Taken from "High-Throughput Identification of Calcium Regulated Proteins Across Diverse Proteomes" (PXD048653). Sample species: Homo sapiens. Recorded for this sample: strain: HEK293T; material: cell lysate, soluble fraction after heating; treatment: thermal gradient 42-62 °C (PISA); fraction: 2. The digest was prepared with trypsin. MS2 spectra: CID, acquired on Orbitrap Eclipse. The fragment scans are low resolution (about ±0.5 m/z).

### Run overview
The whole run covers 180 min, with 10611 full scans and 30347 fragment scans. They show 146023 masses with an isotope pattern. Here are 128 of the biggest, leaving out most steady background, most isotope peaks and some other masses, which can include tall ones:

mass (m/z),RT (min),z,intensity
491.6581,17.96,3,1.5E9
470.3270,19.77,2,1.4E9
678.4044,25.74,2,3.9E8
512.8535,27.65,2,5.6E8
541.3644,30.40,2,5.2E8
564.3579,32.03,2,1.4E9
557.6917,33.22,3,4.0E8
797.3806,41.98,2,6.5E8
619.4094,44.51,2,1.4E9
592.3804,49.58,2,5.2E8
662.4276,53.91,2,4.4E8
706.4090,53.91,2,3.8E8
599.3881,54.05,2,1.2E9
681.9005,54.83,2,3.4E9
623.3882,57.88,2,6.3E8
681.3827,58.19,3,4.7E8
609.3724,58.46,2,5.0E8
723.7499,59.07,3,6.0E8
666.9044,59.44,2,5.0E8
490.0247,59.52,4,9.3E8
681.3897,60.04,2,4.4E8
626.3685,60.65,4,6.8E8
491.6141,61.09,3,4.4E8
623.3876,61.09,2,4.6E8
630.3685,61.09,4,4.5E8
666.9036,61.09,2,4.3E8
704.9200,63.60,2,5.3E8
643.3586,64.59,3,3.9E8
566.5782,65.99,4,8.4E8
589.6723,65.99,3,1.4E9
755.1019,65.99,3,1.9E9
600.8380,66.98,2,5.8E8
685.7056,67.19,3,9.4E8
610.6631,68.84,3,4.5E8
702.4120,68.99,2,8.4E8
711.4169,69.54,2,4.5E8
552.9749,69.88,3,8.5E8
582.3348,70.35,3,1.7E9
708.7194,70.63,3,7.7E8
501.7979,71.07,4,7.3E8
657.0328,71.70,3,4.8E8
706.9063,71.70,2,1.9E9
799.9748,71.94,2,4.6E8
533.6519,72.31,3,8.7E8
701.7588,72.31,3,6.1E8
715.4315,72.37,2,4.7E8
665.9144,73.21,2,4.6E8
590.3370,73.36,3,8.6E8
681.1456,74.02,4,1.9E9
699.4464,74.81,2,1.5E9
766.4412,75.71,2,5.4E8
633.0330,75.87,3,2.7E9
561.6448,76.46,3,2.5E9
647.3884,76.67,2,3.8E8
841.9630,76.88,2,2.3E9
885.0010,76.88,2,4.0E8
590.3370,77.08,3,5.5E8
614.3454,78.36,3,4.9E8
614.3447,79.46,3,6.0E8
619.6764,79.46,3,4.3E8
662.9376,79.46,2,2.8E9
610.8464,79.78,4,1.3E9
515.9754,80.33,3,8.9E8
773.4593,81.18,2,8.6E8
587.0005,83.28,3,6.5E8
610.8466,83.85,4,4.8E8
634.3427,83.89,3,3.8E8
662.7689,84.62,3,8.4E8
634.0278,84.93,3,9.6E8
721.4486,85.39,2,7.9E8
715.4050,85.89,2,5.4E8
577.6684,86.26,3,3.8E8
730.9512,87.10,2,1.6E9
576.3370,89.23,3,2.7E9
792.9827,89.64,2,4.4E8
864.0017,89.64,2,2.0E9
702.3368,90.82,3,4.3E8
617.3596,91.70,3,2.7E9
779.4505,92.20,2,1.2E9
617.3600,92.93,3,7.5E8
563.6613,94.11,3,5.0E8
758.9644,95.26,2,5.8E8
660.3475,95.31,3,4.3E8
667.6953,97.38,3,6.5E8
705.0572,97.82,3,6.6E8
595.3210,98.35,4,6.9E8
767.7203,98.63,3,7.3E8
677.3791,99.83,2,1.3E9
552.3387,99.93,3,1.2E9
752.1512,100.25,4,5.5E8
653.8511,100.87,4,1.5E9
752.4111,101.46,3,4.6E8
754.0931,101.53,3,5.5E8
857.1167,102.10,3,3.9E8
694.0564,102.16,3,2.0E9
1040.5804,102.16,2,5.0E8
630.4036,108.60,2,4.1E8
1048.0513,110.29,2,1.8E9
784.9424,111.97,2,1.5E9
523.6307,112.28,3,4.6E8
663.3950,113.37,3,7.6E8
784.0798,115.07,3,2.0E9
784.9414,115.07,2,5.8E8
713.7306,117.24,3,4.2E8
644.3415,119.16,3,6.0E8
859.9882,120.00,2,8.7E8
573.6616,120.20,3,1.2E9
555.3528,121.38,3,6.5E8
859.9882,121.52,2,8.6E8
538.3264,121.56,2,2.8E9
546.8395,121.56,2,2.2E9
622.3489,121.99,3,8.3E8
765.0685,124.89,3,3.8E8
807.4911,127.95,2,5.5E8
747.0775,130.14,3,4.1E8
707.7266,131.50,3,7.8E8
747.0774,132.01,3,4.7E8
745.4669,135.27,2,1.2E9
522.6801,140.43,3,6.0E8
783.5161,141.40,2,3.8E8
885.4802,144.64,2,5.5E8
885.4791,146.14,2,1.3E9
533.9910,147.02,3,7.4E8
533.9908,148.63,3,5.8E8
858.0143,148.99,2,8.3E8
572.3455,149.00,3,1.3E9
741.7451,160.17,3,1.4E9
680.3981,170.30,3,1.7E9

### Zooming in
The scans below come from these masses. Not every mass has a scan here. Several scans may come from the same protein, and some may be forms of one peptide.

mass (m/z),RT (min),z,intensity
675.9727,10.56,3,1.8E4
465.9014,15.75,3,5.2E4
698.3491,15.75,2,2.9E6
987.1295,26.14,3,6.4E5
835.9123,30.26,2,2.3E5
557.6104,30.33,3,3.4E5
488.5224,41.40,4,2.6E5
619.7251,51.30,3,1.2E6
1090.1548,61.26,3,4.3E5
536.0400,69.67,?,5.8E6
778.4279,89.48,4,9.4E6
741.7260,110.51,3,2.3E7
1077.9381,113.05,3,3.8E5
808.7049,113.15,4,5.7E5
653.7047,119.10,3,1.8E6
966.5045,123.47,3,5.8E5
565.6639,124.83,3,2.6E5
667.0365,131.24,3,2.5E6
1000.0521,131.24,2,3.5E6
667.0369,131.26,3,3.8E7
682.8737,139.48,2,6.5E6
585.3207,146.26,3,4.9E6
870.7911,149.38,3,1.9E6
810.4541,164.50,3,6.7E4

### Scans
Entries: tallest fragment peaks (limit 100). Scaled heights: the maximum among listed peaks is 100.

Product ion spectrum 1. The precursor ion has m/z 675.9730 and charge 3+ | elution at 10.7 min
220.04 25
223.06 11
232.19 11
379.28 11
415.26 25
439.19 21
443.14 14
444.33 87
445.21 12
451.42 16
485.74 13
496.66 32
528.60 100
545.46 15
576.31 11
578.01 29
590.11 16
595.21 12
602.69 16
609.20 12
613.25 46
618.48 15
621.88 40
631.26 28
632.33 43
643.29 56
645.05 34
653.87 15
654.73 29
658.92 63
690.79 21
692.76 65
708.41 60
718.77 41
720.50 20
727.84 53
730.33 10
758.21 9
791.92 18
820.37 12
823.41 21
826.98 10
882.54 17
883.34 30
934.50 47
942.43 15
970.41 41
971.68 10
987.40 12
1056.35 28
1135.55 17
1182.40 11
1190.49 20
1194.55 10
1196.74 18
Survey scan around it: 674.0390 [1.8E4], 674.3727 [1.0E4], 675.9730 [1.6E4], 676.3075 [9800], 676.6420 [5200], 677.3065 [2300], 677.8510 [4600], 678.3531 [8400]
Fragment matches: 444.33 [y4], 643.29 [y6], 730.33 [y7], 1056.35 [y10], 528.60 [y10++], 653.87 [y12++], 720.50 [b4], 883.34 [b5], 970.41 [b6], 1182.40 [b8], 692.76 [b10++], 727.84 [b11++], 791.92 [b12++], 718.77 [b11-H2O++], 942.43 [a6 or y9-NH3], 445.21 [y4 13C]
Sequences that fit:
1. [TMTpro]-QDGDYSPDNSAQPGDR, 90%
From: 2-oxoadipate dehydrogenase complex component E1 (DHTKD1, Q96HY7)

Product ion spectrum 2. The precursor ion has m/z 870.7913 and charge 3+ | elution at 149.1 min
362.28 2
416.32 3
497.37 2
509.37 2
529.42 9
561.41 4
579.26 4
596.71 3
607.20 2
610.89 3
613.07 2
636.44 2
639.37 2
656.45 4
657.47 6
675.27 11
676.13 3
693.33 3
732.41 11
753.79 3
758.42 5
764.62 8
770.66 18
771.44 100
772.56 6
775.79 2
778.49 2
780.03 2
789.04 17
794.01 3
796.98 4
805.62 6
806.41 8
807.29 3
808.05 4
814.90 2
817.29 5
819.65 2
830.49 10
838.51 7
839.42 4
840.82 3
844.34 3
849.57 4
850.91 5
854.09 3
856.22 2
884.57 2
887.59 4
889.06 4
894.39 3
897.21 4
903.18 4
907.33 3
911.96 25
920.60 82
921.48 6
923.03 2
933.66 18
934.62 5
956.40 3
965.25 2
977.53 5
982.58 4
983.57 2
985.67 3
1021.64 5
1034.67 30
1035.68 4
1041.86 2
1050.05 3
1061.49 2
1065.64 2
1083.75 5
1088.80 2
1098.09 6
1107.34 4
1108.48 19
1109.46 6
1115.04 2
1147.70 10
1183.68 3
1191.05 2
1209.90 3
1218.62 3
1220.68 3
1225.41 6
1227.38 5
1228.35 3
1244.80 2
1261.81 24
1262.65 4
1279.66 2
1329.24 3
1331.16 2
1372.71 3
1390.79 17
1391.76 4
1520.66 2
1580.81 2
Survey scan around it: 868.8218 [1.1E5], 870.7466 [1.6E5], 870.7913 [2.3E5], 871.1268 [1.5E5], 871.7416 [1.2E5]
Fragment matches: 416.32 [y3], 529.42 [y4], 657.47 [y5], 770.66 [y6], 933.66 [y7], 1034.67 [y8], 1147.70 [y9], 1261.81 [y10], 1390.79 [y11], 764.62 [y12++], 920.60 [y15++], 362.28 [b1], 509.37 [b2], 656.45 [b3], 771.44 [b4], 982.58 [b6], 1083.75 [b7], 1220.68 [b8], 675.27 [b9++], 732.41 [b10++], 789.04 [b11++], 1098.09 [b16++], 1065.64 [b7-H2O], 830.49 [b12-H2O++], 806.41 [y13-NH3++ or y13-H2O++], 772.56 [b4 13C], 934.62 [y7 13C], 983.57 [b6 13C], 1035.68 [y8 13C], 1262.65 [y10 13C], 1391.76 [y11 13C]
Sequences that fit:
1. [TMTpro]-GFFDPNTHENLTYLQLLQR, 99%
From: Epiplakin (EPPK1, P58107)

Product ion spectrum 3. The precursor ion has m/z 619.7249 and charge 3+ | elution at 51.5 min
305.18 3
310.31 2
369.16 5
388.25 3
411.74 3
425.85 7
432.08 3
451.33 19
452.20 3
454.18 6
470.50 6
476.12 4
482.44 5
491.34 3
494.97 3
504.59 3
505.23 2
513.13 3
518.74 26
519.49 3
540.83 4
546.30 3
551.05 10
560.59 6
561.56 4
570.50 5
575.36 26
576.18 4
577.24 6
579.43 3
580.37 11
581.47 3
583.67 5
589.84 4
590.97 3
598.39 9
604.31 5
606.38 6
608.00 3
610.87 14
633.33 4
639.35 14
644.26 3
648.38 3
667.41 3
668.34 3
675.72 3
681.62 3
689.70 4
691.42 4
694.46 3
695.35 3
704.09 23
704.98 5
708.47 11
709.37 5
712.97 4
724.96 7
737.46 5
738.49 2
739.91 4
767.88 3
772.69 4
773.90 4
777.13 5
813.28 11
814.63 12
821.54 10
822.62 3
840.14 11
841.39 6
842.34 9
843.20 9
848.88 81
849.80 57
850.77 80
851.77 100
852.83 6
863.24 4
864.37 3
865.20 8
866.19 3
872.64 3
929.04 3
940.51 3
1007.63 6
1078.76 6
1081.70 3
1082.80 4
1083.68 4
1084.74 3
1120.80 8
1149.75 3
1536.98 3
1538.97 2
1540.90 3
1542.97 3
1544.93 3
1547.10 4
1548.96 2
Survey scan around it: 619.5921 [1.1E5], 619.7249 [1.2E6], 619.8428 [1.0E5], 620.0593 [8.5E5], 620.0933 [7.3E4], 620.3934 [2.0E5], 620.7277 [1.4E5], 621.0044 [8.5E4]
Fragment matches: 451.33 [y1], 580.37 [y2], 708.47 [y3], 821.54 [y4], 1007.63 [y6], 1120.80 [y7], 737.46 [b1], 850.77 [b2], 518.74 [b4++], 1149.75 [b5], 575.36 [b5++], 639.35 [b6++], 704.09 [b7++], 691.42 [y3-NH3], 452.20 [y1 13C], 581.47 [y2 13C], 709.37 [y3 13C], 738.49 [b1 13C]
Sequences that fit:
1. [TMTpro]-K[TMTpro]LGELQEK[TMTpro], 99%
From: Golgin subfamily A member 2 (GOLGA2, Q08379)

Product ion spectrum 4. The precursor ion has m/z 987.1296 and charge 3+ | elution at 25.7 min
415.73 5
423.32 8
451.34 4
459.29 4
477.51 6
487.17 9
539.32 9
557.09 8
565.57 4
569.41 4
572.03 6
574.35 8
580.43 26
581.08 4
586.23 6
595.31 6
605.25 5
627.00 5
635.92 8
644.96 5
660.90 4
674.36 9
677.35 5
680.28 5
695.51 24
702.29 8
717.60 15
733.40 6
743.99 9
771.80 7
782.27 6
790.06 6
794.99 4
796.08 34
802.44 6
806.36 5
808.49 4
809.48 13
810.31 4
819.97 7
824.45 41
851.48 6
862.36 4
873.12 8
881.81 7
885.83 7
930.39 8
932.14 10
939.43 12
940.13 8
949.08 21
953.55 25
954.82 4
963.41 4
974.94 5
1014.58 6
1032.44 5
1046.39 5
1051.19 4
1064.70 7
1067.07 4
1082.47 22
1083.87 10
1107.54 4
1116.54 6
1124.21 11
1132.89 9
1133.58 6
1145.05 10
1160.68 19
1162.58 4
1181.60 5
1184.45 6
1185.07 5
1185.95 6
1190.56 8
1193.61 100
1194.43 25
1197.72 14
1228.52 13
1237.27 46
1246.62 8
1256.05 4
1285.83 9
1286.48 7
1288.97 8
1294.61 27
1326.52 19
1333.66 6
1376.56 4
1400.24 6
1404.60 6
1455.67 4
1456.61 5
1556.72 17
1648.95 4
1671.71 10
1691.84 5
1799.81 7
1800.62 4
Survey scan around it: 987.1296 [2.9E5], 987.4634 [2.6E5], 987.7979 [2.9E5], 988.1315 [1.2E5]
Fragment matches: 451.34 [y1], 580.43 [y2], 695.51 [y3], 824.45 [y4], 953.55 [y5], 1082.47 [y6], 1197.72 [y7], 1326.52 [y8], 1455.67 [y9], 1556.72 [y10], 1671.71 [y11], 1799.81 [y12], 1116.54 [y13++], 1145.05 [y14++], 1193.61 [y15++], 796.08 [y15+++], 1237.27 [y16++], 1294.61 [y17++], 487.17 [b5], 574.35 [b6], 1160.68 [b9], 644.96 [b10++], 939.43 [b15++], 1132.89 [b18++], 1190.56 [b19++], 1285.83 [y17-H2O++], 635.92 [b10-H2O++], 743.99 [b12-H2O++], 873.12 [b14-H2O++], 1124.21 [b18-H2O++], 459.29 [a5], 1800.62 [y12 13C]
Sequences that fit:
1. NGSLDSPGK[TMTpro]QDTEEDEEEDEK[TMTpro], 99%
From: Nuclear migration protein nudC (NUDC, Q9Y266)

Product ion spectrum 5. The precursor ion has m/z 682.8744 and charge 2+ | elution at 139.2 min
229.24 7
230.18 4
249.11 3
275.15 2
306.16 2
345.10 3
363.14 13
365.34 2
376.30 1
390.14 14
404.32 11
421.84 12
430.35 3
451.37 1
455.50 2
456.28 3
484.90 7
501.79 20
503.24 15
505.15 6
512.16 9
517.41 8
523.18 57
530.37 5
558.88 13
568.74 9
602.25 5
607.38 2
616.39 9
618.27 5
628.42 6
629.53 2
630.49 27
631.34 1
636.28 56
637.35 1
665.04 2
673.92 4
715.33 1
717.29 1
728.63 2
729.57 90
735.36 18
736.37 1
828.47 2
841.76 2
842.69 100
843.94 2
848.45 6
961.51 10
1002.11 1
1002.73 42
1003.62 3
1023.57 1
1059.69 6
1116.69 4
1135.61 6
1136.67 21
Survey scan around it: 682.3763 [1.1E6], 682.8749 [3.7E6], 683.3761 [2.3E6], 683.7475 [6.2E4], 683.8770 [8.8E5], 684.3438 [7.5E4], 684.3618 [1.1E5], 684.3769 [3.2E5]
Fragment matches: 249.11 [y2], 306.16 [y3], 363.14 [y4], 523.18 [y5], 636.28 [y6], 735.36 [y7], 848.45 [y8], 961.51 [y9], 404.32 [b1], 517.41 [b2], 630.49 [b3], 729.57 [b4], 842.69 [b5], 1002.73 [b6], 1059.69 [b7], 1116.69 [b8], 345.10 [y4-H2O], 505.15 [y5-H2O], 618.27 [y6-H2O], 717.29 [y7-H2O], 376.30 [a1], 673.92 [parent-H2O++], 631.34 [b3 13C], 637.35 [y6 13C], 736.37 [y7 13C], 1003.62 [b6 13C]
Sequences that fit:
1. [TMTpro]-VLLVLC[Carbamidomethyl]GGDD, 99%
From: Annexin A4 (ANXA4, P09525)

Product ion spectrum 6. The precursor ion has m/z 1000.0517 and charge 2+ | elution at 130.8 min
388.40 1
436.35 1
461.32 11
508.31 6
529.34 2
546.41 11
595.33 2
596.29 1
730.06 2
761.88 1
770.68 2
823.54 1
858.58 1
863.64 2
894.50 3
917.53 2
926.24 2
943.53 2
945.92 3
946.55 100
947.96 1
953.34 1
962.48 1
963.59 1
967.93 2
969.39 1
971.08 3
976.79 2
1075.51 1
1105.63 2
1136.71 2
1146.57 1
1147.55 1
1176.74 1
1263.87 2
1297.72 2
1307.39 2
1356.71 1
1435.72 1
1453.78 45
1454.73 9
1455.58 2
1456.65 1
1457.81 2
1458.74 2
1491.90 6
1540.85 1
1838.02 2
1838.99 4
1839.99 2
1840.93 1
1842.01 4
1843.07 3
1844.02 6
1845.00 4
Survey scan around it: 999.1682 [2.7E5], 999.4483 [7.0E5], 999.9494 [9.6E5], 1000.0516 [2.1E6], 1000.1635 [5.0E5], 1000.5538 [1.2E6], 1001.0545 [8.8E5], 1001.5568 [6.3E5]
Fragment matches: 508.31 [y3], 894.50 [y7], 1136.71 [y9], 1453.78 [y12], 546.41 [b2], 1176.74 [b8], 1491.90 [b11], 529.34 [b2-NH3], 1454.73 [y12 13C]
Sequences that fit:
1. LK[TMTpro]PGYLEATVDWFR, 99%
From: Inorganic pyrophosphatase (PPA1, Q15181)

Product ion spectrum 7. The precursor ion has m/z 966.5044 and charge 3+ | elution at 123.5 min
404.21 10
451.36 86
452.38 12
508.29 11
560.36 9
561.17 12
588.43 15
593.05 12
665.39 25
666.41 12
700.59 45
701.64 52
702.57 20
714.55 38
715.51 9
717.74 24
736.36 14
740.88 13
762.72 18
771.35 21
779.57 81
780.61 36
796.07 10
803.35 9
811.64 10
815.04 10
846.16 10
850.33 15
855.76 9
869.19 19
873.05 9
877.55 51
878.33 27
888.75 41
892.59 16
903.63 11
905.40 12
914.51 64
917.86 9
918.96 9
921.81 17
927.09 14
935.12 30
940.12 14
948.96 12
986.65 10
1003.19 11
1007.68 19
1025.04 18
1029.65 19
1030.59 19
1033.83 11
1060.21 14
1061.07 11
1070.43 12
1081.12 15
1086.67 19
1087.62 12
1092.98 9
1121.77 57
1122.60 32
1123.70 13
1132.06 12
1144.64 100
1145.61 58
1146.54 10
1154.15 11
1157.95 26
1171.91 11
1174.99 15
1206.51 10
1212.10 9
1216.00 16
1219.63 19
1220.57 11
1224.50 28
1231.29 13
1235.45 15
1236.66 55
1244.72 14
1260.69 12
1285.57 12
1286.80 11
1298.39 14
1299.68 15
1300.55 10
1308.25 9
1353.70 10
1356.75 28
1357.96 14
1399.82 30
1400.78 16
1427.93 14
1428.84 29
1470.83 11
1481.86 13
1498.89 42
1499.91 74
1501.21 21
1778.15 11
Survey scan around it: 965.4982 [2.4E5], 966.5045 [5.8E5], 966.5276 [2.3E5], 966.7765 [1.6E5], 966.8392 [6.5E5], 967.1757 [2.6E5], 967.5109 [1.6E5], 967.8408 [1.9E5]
Fragment matches: 451.36 [y1], 665.39 [y3], 779.57 [y4], 892.59 [y5], 1007.68 [y6], 1285.57 [y8], 1399.82 [y9], 700.59 [y9++], 1470.83 [y10], 736.36 [y10++], 771.35 [y11++], 877.55 [y13++], 935.12 [y14++], 404.21 [b1], 588.43 [b3], 701.64 [b4], 914.51 [b6], 1029.65 [b7], 1144.64 [b8], 1356.75 [b10], 1427.93 [b11], 714.55 [b11++], 1498.89 [b12], 888.75 [b14++], 1060.21 [b17++], 560.36 [a3], 452.38 [y1 13C], 666.41 [y3 13C], 702.57 [b4 13C], 780.61 [y4 13C], 1145.61 [b8 13C], 1400.78 [y9 13C]
Sequences that fit:
1. [TMTpro]-VIAINVDDPDAANYN[Deamidated]DINDVK[TMTpro], 70%
2. [TMTpro]-VIAINVDDPDAAN[Deamidated]YNDINDVK[TMTpro], 25%
The doubt is over which residue is modified.
From: Inorganic pyrophosphatase (PPA1, Q15181)

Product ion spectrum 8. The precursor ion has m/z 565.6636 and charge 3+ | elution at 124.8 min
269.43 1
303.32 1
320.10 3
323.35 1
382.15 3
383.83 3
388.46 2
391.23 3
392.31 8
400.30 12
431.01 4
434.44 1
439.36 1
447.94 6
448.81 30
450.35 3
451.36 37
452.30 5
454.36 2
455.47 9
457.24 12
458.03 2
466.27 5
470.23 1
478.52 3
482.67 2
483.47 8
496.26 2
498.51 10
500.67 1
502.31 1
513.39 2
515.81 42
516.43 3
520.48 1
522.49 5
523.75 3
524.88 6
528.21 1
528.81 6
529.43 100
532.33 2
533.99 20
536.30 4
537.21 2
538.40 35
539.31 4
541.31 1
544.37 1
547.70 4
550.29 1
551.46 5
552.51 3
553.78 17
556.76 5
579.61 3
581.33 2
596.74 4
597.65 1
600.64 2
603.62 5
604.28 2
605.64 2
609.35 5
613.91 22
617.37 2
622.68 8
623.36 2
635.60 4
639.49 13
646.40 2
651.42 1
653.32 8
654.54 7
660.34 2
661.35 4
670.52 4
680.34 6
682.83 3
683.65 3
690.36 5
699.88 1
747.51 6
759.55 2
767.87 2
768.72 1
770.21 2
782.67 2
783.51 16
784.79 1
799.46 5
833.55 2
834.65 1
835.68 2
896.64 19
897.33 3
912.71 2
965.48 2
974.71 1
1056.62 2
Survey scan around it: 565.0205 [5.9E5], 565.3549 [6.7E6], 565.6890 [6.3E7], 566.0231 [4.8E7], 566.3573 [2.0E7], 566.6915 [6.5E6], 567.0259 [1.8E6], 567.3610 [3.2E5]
Fragment matches: 451.36 [y1], 538.40 [y2], 639.49 [y3], 799.46 [y4], 400.30 [y4++], 457.24 [y5++], 513.39 [y6++], 670.52 [b3], 783.51 [b4], 392.31 [b4++], 896.64 [b5], 448.81 [b5++], 528.81 [b6++], 613.91 [b8-H2O++], 452.30 [y1 13C], 539.31 [y2 13C]
Sequences that fit:
1. [TMTpro]-AFFIIC[Carbamidomethyl]TSK[TMTpro], 99%
From: Rho guanine nucleotide exchange factor 11 (ARHGEF11, O15085)

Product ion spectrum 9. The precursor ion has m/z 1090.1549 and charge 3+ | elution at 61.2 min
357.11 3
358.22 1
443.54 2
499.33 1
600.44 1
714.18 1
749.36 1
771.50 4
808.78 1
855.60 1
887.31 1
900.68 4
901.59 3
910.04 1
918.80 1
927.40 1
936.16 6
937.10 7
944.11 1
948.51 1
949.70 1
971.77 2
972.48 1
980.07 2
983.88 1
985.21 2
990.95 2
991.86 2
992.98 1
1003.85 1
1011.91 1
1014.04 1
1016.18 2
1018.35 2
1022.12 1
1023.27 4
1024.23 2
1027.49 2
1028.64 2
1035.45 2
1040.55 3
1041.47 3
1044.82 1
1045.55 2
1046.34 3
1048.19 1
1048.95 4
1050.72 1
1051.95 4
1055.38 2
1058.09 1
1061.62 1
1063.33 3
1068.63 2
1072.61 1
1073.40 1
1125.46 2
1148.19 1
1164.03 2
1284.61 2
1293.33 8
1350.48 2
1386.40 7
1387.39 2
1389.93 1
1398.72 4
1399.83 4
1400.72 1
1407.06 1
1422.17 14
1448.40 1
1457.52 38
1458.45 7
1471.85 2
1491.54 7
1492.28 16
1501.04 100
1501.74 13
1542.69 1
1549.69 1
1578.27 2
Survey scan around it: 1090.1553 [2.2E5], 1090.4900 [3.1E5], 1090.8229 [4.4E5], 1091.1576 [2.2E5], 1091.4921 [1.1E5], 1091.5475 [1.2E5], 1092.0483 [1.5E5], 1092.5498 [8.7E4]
Fragment matches: 357.11 [y4], 1398.72 [y15], 900.68 [b14++], 936.16 [b15++], 358.22 [y4 13C], 1399.83 [y15 13C]
Sequences that fit:
1. [TMTpro]-NSHELGPC[Carbamidomethyl]PEDGSDAPLEDSTADAAASPGP, 90%
From: Rho guanine nucleotide exchange factor 11 (ARHGEF11, O15085)

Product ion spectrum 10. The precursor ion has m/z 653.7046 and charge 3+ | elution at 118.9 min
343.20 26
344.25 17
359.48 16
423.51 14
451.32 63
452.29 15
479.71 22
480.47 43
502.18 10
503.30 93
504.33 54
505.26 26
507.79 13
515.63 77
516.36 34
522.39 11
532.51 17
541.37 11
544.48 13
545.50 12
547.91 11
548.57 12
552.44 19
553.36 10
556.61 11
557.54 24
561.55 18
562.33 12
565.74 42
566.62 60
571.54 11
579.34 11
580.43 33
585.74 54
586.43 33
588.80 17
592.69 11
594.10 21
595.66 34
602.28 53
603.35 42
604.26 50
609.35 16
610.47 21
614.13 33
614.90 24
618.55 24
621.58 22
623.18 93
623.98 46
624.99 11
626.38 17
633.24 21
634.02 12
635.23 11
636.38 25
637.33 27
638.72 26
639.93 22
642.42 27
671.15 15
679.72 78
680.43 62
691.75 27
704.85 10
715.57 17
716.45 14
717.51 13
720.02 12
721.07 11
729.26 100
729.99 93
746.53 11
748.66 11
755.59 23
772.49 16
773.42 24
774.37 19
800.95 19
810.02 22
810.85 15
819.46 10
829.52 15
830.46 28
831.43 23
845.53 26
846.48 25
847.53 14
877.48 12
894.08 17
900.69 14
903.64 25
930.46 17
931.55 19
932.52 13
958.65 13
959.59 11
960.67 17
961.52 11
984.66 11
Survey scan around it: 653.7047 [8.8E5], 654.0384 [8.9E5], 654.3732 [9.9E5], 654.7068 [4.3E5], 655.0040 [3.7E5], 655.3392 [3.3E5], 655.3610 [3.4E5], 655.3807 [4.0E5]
Fragment matches: 343.20 [y3], 503.30 [y4], 602.28 [y5], 772.49 [y7], 829.52 [y8], 930.46 [y9], 845.53 [b5], 958.65 [b6], 565.74 [b8++], 623.18 [b10++], 679.72 [b11++], 729.26 [b12++]
Sequences that fit:
1. [TMTpro]-LLDAQLATGGLVC[Carbamidomethyl]PAR, 90%
From: Epiplakin (EPPK1, P58107)

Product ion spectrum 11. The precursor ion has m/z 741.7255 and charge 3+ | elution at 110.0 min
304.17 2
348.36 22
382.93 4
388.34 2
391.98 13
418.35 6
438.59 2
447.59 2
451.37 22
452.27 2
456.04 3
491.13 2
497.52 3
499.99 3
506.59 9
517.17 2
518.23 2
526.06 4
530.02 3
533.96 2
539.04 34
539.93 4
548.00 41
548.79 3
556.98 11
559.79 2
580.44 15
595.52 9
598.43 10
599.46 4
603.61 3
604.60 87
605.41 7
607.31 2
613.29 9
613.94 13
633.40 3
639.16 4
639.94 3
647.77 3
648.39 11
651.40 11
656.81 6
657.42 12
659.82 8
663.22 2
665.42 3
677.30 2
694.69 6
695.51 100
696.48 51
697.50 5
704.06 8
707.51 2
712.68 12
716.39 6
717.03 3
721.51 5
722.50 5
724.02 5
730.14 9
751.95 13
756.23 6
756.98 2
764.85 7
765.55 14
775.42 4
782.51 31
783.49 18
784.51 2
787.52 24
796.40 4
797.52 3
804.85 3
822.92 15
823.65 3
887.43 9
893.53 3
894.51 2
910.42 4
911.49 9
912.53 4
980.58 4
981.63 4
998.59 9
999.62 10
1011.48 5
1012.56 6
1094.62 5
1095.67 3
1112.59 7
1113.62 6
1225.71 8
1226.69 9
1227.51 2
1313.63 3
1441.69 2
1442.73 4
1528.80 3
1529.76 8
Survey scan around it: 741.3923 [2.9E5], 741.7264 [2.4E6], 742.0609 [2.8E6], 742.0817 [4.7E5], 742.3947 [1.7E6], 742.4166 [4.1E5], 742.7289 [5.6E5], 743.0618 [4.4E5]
Fragment matches: 451.37 [y1], 598.43 [y2], 695.51 [y3], 348.36 [y3++], 782.51 [y4], 391.98 [y4++], 911.49 [y5], 998.59 [y6], 657.42 [y9++], 418.35 [b1], 665.42 [b3], 796.40 [b4], 910.42 [b5], 1011.48 [b6], 1112.59 [b7], 556.98 [b7++], 1225.71 [b8], 613.29 [b8++], 1441.69 [b10], 721.51 [b10++], 1528.80 [b11], 580.44 [y2-H2O], 980.58 [y6-H2O], 548.00 [b7-H2O++], 604.60 [b8-H2O++], 452.27 [y1 13C], 599.46 [y2 13C], 696.48 [y3 13C], 783.49 [y4 13C], 797.52 [b4 13C], 912.53 [y5 13C], 1113.62 [b7 13C]
Sequences that fit:
1. [TMTpro]-ISC[Carbamidomethyl]MNTTLSESPFK[TMTpro], 99%
From: Inorganic pyrophosphatase (PPA1, Q15181)

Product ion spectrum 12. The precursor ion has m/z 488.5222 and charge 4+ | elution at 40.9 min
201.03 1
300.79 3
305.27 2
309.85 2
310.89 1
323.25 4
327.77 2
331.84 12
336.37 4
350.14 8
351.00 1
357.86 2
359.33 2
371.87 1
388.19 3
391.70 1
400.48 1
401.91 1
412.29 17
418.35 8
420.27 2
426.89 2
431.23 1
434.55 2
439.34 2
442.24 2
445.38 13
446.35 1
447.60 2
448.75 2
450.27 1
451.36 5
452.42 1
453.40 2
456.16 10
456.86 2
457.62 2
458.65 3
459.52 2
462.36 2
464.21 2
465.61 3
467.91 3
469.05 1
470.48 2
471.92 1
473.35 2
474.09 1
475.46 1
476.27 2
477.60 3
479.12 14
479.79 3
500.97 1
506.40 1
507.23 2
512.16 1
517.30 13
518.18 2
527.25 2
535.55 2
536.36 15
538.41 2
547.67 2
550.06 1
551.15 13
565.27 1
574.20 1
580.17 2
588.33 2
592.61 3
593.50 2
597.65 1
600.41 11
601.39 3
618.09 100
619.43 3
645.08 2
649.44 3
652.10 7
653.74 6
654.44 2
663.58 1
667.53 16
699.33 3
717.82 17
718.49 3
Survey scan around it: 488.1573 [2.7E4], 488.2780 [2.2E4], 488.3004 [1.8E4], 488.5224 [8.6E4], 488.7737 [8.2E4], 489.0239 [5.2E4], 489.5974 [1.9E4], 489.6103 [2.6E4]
Fragment matches: 451.36 [y1], 456.16 [y5++], 536.36 [y6++], 618.09 [y7++], 412.29 [y7+++], 667.53 [y8++], 445.38 [y8+++], 717.82 [y9++], 479.12 [y9+++], 418.35 [b1], 517.30 [b2], 600.41 [b3-H2O], 452.42 [y1 13C], 518.18 [b2 13C], 601.39 [b3-H2O 13C]
Sequences that fit:
1. [TMTpro]-LVTVYC[Carbamidomethyl]EHGHK[TMTpro], 99%
From: 2-oxoadipate dehydrogenase complex component E1 (DHTKD1, Q96HY7)

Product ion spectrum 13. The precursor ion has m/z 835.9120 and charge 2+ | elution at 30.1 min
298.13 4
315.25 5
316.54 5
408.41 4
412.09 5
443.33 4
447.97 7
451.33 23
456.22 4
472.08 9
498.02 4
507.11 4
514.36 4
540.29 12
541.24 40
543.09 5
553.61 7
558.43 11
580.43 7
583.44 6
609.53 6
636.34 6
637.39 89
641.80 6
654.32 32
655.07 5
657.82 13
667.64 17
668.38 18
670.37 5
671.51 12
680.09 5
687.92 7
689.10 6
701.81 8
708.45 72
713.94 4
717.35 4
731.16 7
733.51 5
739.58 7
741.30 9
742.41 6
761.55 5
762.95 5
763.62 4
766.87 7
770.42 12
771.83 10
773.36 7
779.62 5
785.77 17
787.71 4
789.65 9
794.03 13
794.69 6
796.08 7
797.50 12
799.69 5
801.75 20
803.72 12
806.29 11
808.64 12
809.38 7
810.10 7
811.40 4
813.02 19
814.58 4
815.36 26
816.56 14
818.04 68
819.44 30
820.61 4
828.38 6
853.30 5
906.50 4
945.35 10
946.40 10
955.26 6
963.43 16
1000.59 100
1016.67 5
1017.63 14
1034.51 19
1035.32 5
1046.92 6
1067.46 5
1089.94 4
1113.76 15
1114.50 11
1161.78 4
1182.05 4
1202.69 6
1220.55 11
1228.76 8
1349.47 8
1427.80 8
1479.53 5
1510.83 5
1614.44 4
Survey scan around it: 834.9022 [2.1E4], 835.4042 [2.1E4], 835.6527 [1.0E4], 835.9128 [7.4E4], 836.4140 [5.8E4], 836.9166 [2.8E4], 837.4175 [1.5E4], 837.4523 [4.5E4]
Fragment matches: 451.33 [y1], 580.43 [y2], 637.39 [y3], 708.45 [y4], 1000.59 [y6], 1113.76 [y7], 1228.76 [y8], 1427.80 [y10], 771.83 [y11++], 315.25 [b3], 443.33 [b4], 558.43 [b5], 963.43 [b8], 1034.51 [b9], 1220.55 [b11], 819.44 [y5-H2O], 298.13 [b3-NH3], 540.29 [b5-H2O], 541.24 [b5-NH3], 654.32 [b6-NH3], 945.35 [b8-H2O], 946.40 [b8-NH3], 820.61 [y5-H2O 13C], 1035.32 [b9 13C]
Sequences that fit:
1. QDAQDLYEAGEK[TMTpro], 99%
From: Annexin A4 (ANXA4, P09525)

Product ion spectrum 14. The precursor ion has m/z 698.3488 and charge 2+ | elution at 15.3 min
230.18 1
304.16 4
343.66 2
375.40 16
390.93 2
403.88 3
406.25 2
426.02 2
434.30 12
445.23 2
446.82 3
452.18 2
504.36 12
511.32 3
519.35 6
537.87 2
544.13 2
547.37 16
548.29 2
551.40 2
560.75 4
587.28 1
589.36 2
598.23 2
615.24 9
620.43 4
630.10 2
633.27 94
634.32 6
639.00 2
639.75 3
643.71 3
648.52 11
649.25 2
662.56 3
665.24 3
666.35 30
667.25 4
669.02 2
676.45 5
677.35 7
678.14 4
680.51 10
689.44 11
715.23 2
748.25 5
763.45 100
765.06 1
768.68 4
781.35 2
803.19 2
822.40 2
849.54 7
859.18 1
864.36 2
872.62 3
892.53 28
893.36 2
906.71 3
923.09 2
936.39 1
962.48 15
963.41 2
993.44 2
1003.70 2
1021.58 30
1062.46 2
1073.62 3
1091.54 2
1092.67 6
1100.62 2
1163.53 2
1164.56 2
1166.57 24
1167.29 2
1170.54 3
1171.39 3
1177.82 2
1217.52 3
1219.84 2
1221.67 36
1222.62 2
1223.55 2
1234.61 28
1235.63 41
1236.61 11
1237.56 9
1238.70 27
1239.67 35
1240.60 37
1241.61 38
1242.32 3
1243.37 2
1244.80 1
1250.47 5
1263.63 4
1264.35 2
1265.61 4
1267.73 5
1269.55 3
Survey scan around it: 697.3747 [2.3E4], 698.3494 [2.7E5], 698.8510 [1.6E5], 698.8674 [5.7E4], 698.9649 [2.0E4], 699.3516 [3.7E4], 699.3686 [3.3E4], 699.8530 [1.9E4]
Fragment matches: 304.16 [y2], 375.40 [y3], 504.36 [y4], 633.27 [y5], 849.54 [y7], 962.48 [y8], 434.30 [b1], 547.37 [b2], 648.52 [b3], 763.45 [b4], 892.53 [b5], 1021.58 [b6], 1092.67 [b7], 1221.67 [b8], 615.24 [y5-H2O], 519.35 [a2], 620.43 [a3], 689.44 [parent-H2O++], 548.29 [b2 13C], 634.32 [y5 13C], 893.36 [b5 13C], 963.41 [y8 13C], 1222.62 [b8 13C]
Sequences that fit:
1. [TMTpro]-ELTDEEAER, 99%
From: Nuclear migration protein nudC (NUDC, Q9Y266)

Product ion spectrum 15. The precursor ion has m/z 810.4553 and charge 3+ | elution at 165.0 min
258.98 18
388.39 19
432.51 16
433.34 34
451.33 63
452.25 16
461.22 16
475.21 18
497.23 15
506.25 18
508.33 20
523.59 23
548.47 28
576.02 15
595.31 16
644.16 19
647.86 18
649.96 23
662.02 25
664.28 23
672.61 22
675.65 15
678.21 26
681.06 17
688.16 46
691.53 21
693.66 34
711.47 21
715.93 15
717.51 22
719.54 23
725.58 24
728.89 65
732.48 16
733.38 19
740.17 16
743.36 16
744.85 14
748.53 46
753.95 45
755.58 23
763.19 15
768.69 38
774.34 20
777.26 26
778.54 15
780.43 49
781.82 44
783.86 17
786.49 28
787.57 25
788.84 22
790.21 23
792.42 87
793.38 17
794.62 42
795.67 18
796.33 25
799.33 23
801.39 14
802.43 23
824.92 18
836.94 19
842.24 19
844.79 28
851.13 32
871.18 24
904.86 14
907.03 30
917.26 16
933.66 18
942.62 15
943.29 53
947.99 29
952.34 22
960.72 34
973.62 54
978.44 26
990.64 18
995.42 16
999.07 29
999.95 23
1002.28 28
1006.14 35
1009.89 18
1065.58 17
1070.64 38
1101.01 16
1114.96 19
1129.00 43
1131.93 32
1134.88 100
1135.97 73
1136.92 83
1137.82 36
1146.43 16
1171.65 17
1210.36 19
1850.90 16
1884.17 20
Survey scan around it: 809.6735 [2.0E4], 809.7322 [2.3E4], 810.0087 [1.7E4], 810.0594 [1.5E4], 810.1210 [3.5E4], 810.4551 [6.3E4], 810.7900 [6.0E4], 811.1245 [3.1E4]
Fragment matches: 548.47 [y4], 711.47 [y5], 672.61 [y8++], 728.89 [y9++], 786.49 [y10++], 907.03 [y13++], 1884.17 [y14], 942.62 [y14++], 999.07 [y15++], 433.34 [b1], 801.39 [b5], 973.62 [b7], 644.16 [b10++], 1006.14 [b13++], 1070.64 [b14++], 851.13 [b11-H2O++]
Sequences that fit:
1. [TMTpro]-QLAALGDILSK[TMTpro]YEEDR, 99%
From: Rho guanine nucleotide exchange factor 11 (ARHGEF11, O15085)

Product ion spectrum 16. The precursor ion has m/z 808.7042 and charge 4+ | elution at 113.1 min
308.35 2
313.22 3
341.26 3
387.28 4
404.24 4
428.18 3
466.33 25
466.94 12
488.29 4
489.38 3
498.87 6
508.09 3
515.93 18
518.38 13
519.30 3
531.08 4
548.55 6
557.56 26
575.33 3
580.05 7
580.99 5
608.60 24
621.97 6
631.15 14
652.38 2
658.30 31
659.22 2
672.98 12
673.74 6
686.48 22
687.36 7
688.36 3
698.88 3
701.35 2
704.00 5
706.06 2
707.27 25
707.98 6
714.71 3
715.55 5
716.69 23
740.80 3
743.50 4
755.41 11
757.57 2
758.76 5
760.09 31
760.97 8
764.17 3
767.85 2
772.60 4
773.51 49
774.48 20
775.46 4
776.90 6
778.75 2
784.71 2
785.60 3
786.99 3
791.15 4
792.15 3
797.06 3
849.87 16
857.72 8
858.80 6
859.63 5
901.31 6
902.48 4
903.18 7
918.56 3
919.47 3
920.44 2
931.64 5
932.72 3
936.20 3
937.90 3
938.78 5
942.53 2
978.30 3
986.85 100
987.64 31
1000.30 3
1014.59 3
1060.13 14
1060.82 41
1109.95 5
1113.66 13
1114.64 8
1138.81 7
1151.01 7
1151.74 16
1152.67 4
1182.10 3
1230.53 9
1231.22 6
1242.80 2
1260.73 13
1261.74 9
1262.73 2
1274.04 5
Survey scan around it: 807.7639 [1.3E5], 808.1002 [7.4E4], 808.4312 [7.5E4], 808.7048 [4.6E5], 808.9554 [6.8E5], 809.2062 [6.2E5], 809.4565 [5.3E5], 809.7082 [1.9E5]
Fragment matches: 931.64 [y5], 466.33 [y5++], 515.93 [y6++], 608.60 [y8++], 672.98 [y9++], 716.69 [y10++], 760.09 [y11++], 986.85 [y16++], 658.30 [y16+++], 1060.13 [y17++], 707.27 [y17+++], 1230.53 [y21++], 404.24 [b1], 518.38 [b2], 686.48 [b4], 773.51 [b5], 1014.59 [b8], 1113.66 [b9], 557.56 [b9++], 1260.73 [b10], 857.72 [b15++], 755.41 [b5-H2O], 849.87 [y22+++ or y13-H2O++], 519.30 [b2 13C], 687.36 [b4 13C], 774.48 [b5 13C], 932.72 [y5 13C], 1114.64 [b9 13C], 1261.74 [b10 13C]
Sequences that fit:
1. [TMTpro]-VNPASPSGVFPASVVSSEGQVPNLK[TMTpro]R, 99%
From: tRNA wybutosine-synthesizing protein 4 (LCMT2, O60294)

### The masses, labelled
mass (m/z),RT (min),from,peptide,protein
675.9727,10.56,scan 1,[TMTpro]-QDGDYSPDNSAQPGDR,DHTKD1
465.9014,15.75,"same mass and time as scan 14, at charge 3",[TMTpro]-ELTDEEAER,NUDC
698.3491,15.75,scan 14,[TMTpro]-ELTDEEAER,NUDC
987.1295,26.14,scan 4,NGSLDSPGK[TMTpro]QDTEEDEEEDEK[TMTpro],NUDC
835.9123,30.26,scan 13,QDAQDLYEAGEK[TMTpro],ANXA4
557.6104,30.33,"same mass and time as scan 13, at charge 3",QDAQDLYEAGEK[TMTpro],ANXA4
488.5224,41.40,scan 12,[TMTpro]-LVTVYC[Carbamidomethyl]EHGHK[TMTpro],DHTKD1
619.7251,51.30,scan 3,[TMTpro]-K[TMTpro]LGELQEK[TMTpro],GOLGA2
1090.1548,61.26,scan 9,[TMTpro]-NSHELGPC[Carbamidomethyl]PEDGSDAPLEDSTADAAASPGP,ARHGEF11
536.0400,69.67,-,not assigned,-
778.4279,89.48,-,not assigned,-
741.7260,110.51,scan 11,[TMTpro]-ISC[Carbamidomethyl]MNTTLSESPFK[TMTpro],PPA1
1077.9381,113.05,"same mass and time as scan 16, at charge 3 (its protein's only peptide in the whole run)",[TMTpro]-VNPASPSGVFPASVVSSEGQVPNLK[TMTpro]R,LCMT2 (rests on one peptide)
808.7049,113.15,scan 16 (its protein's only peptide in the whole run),[TMTpro]-VNPASPSGVFPASVVSSEGQVPNLK[TMTpro]R,LCMT2 (rests on one peptide)
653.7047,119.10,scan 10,[TMTpro]-LLDAQLATGGLVC[Carbamidomethyl]PAR,EPPK1
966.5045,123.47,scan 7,[TMTpro]-VIAINVDDPDAANYN[Deamidated]DINDVK[TMTpro] (site uncertain),PPA1
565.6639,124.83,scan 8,[TMTpro]-AFFIIC[Carbamidomethyl]TSK[TMTpro],ARHGEF11
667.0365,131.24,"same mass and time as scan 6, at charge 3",LK[TMTpro]PGYLEATVDWFR,PPA1
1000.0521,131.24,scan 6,LK[TMTpro]PGYLEATVDWFR,PPA1
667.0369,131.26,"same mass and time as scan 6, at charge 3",LK[TMTpro]PGYLEATVDWFR,PPA1
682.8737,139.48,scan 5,[TMTpro]-VLLVLC[Carbamidomethyl]GGDD,ANXA4
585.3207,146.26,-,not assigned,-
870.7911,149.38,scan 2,[TMTpro]-GFFDPNTHENLTYLQLLQR,EPPK1
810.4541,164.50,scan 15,[TMTpro]-QLAALGDILSK[TMTpro]YEEDR,ARHGEF11

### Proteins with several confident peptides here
- Scans 1 and 12: 2 peptides of 2-oxoadipate dehydrogenase complex component E1 (DHTKD1, Q96HY7). These scans cover residues 59-69 and 309-324 of its 919 residues.
- Scans 2 and 10: 2 peptides of Epiplakin (EPPK1, P58107). These scans cover residues 394-409 and 5053-5071 of its 5088 residues.
- Scans 4 and 14: 2 peptides of Nuclear migration protein nudC (NUDC, Q9Y266). These scans cover residues 106-114 and 134-154 of its 331 residues.
- Scans 5 and 13: 2 peptides of Annexin A4 (ANXA4, P09525). These scans cover residues 173-184 and 310-319 of its 319 residues.
- Scans 6, 7 and 11: 3 peptides of Inorganic pyrophosphatase (PPA1, Q15181). These scans cover residues 156-176, 178-191 and 240-253 of its 289 residues.
- Scans 8, 9 and 15: 3 peptides of Rho guanine nucleotide exchange factor 11 (ARHGEF11, O15085). These scans cover residues 453-468, 1042-1050 and 1493-1522 of its 1522 residues.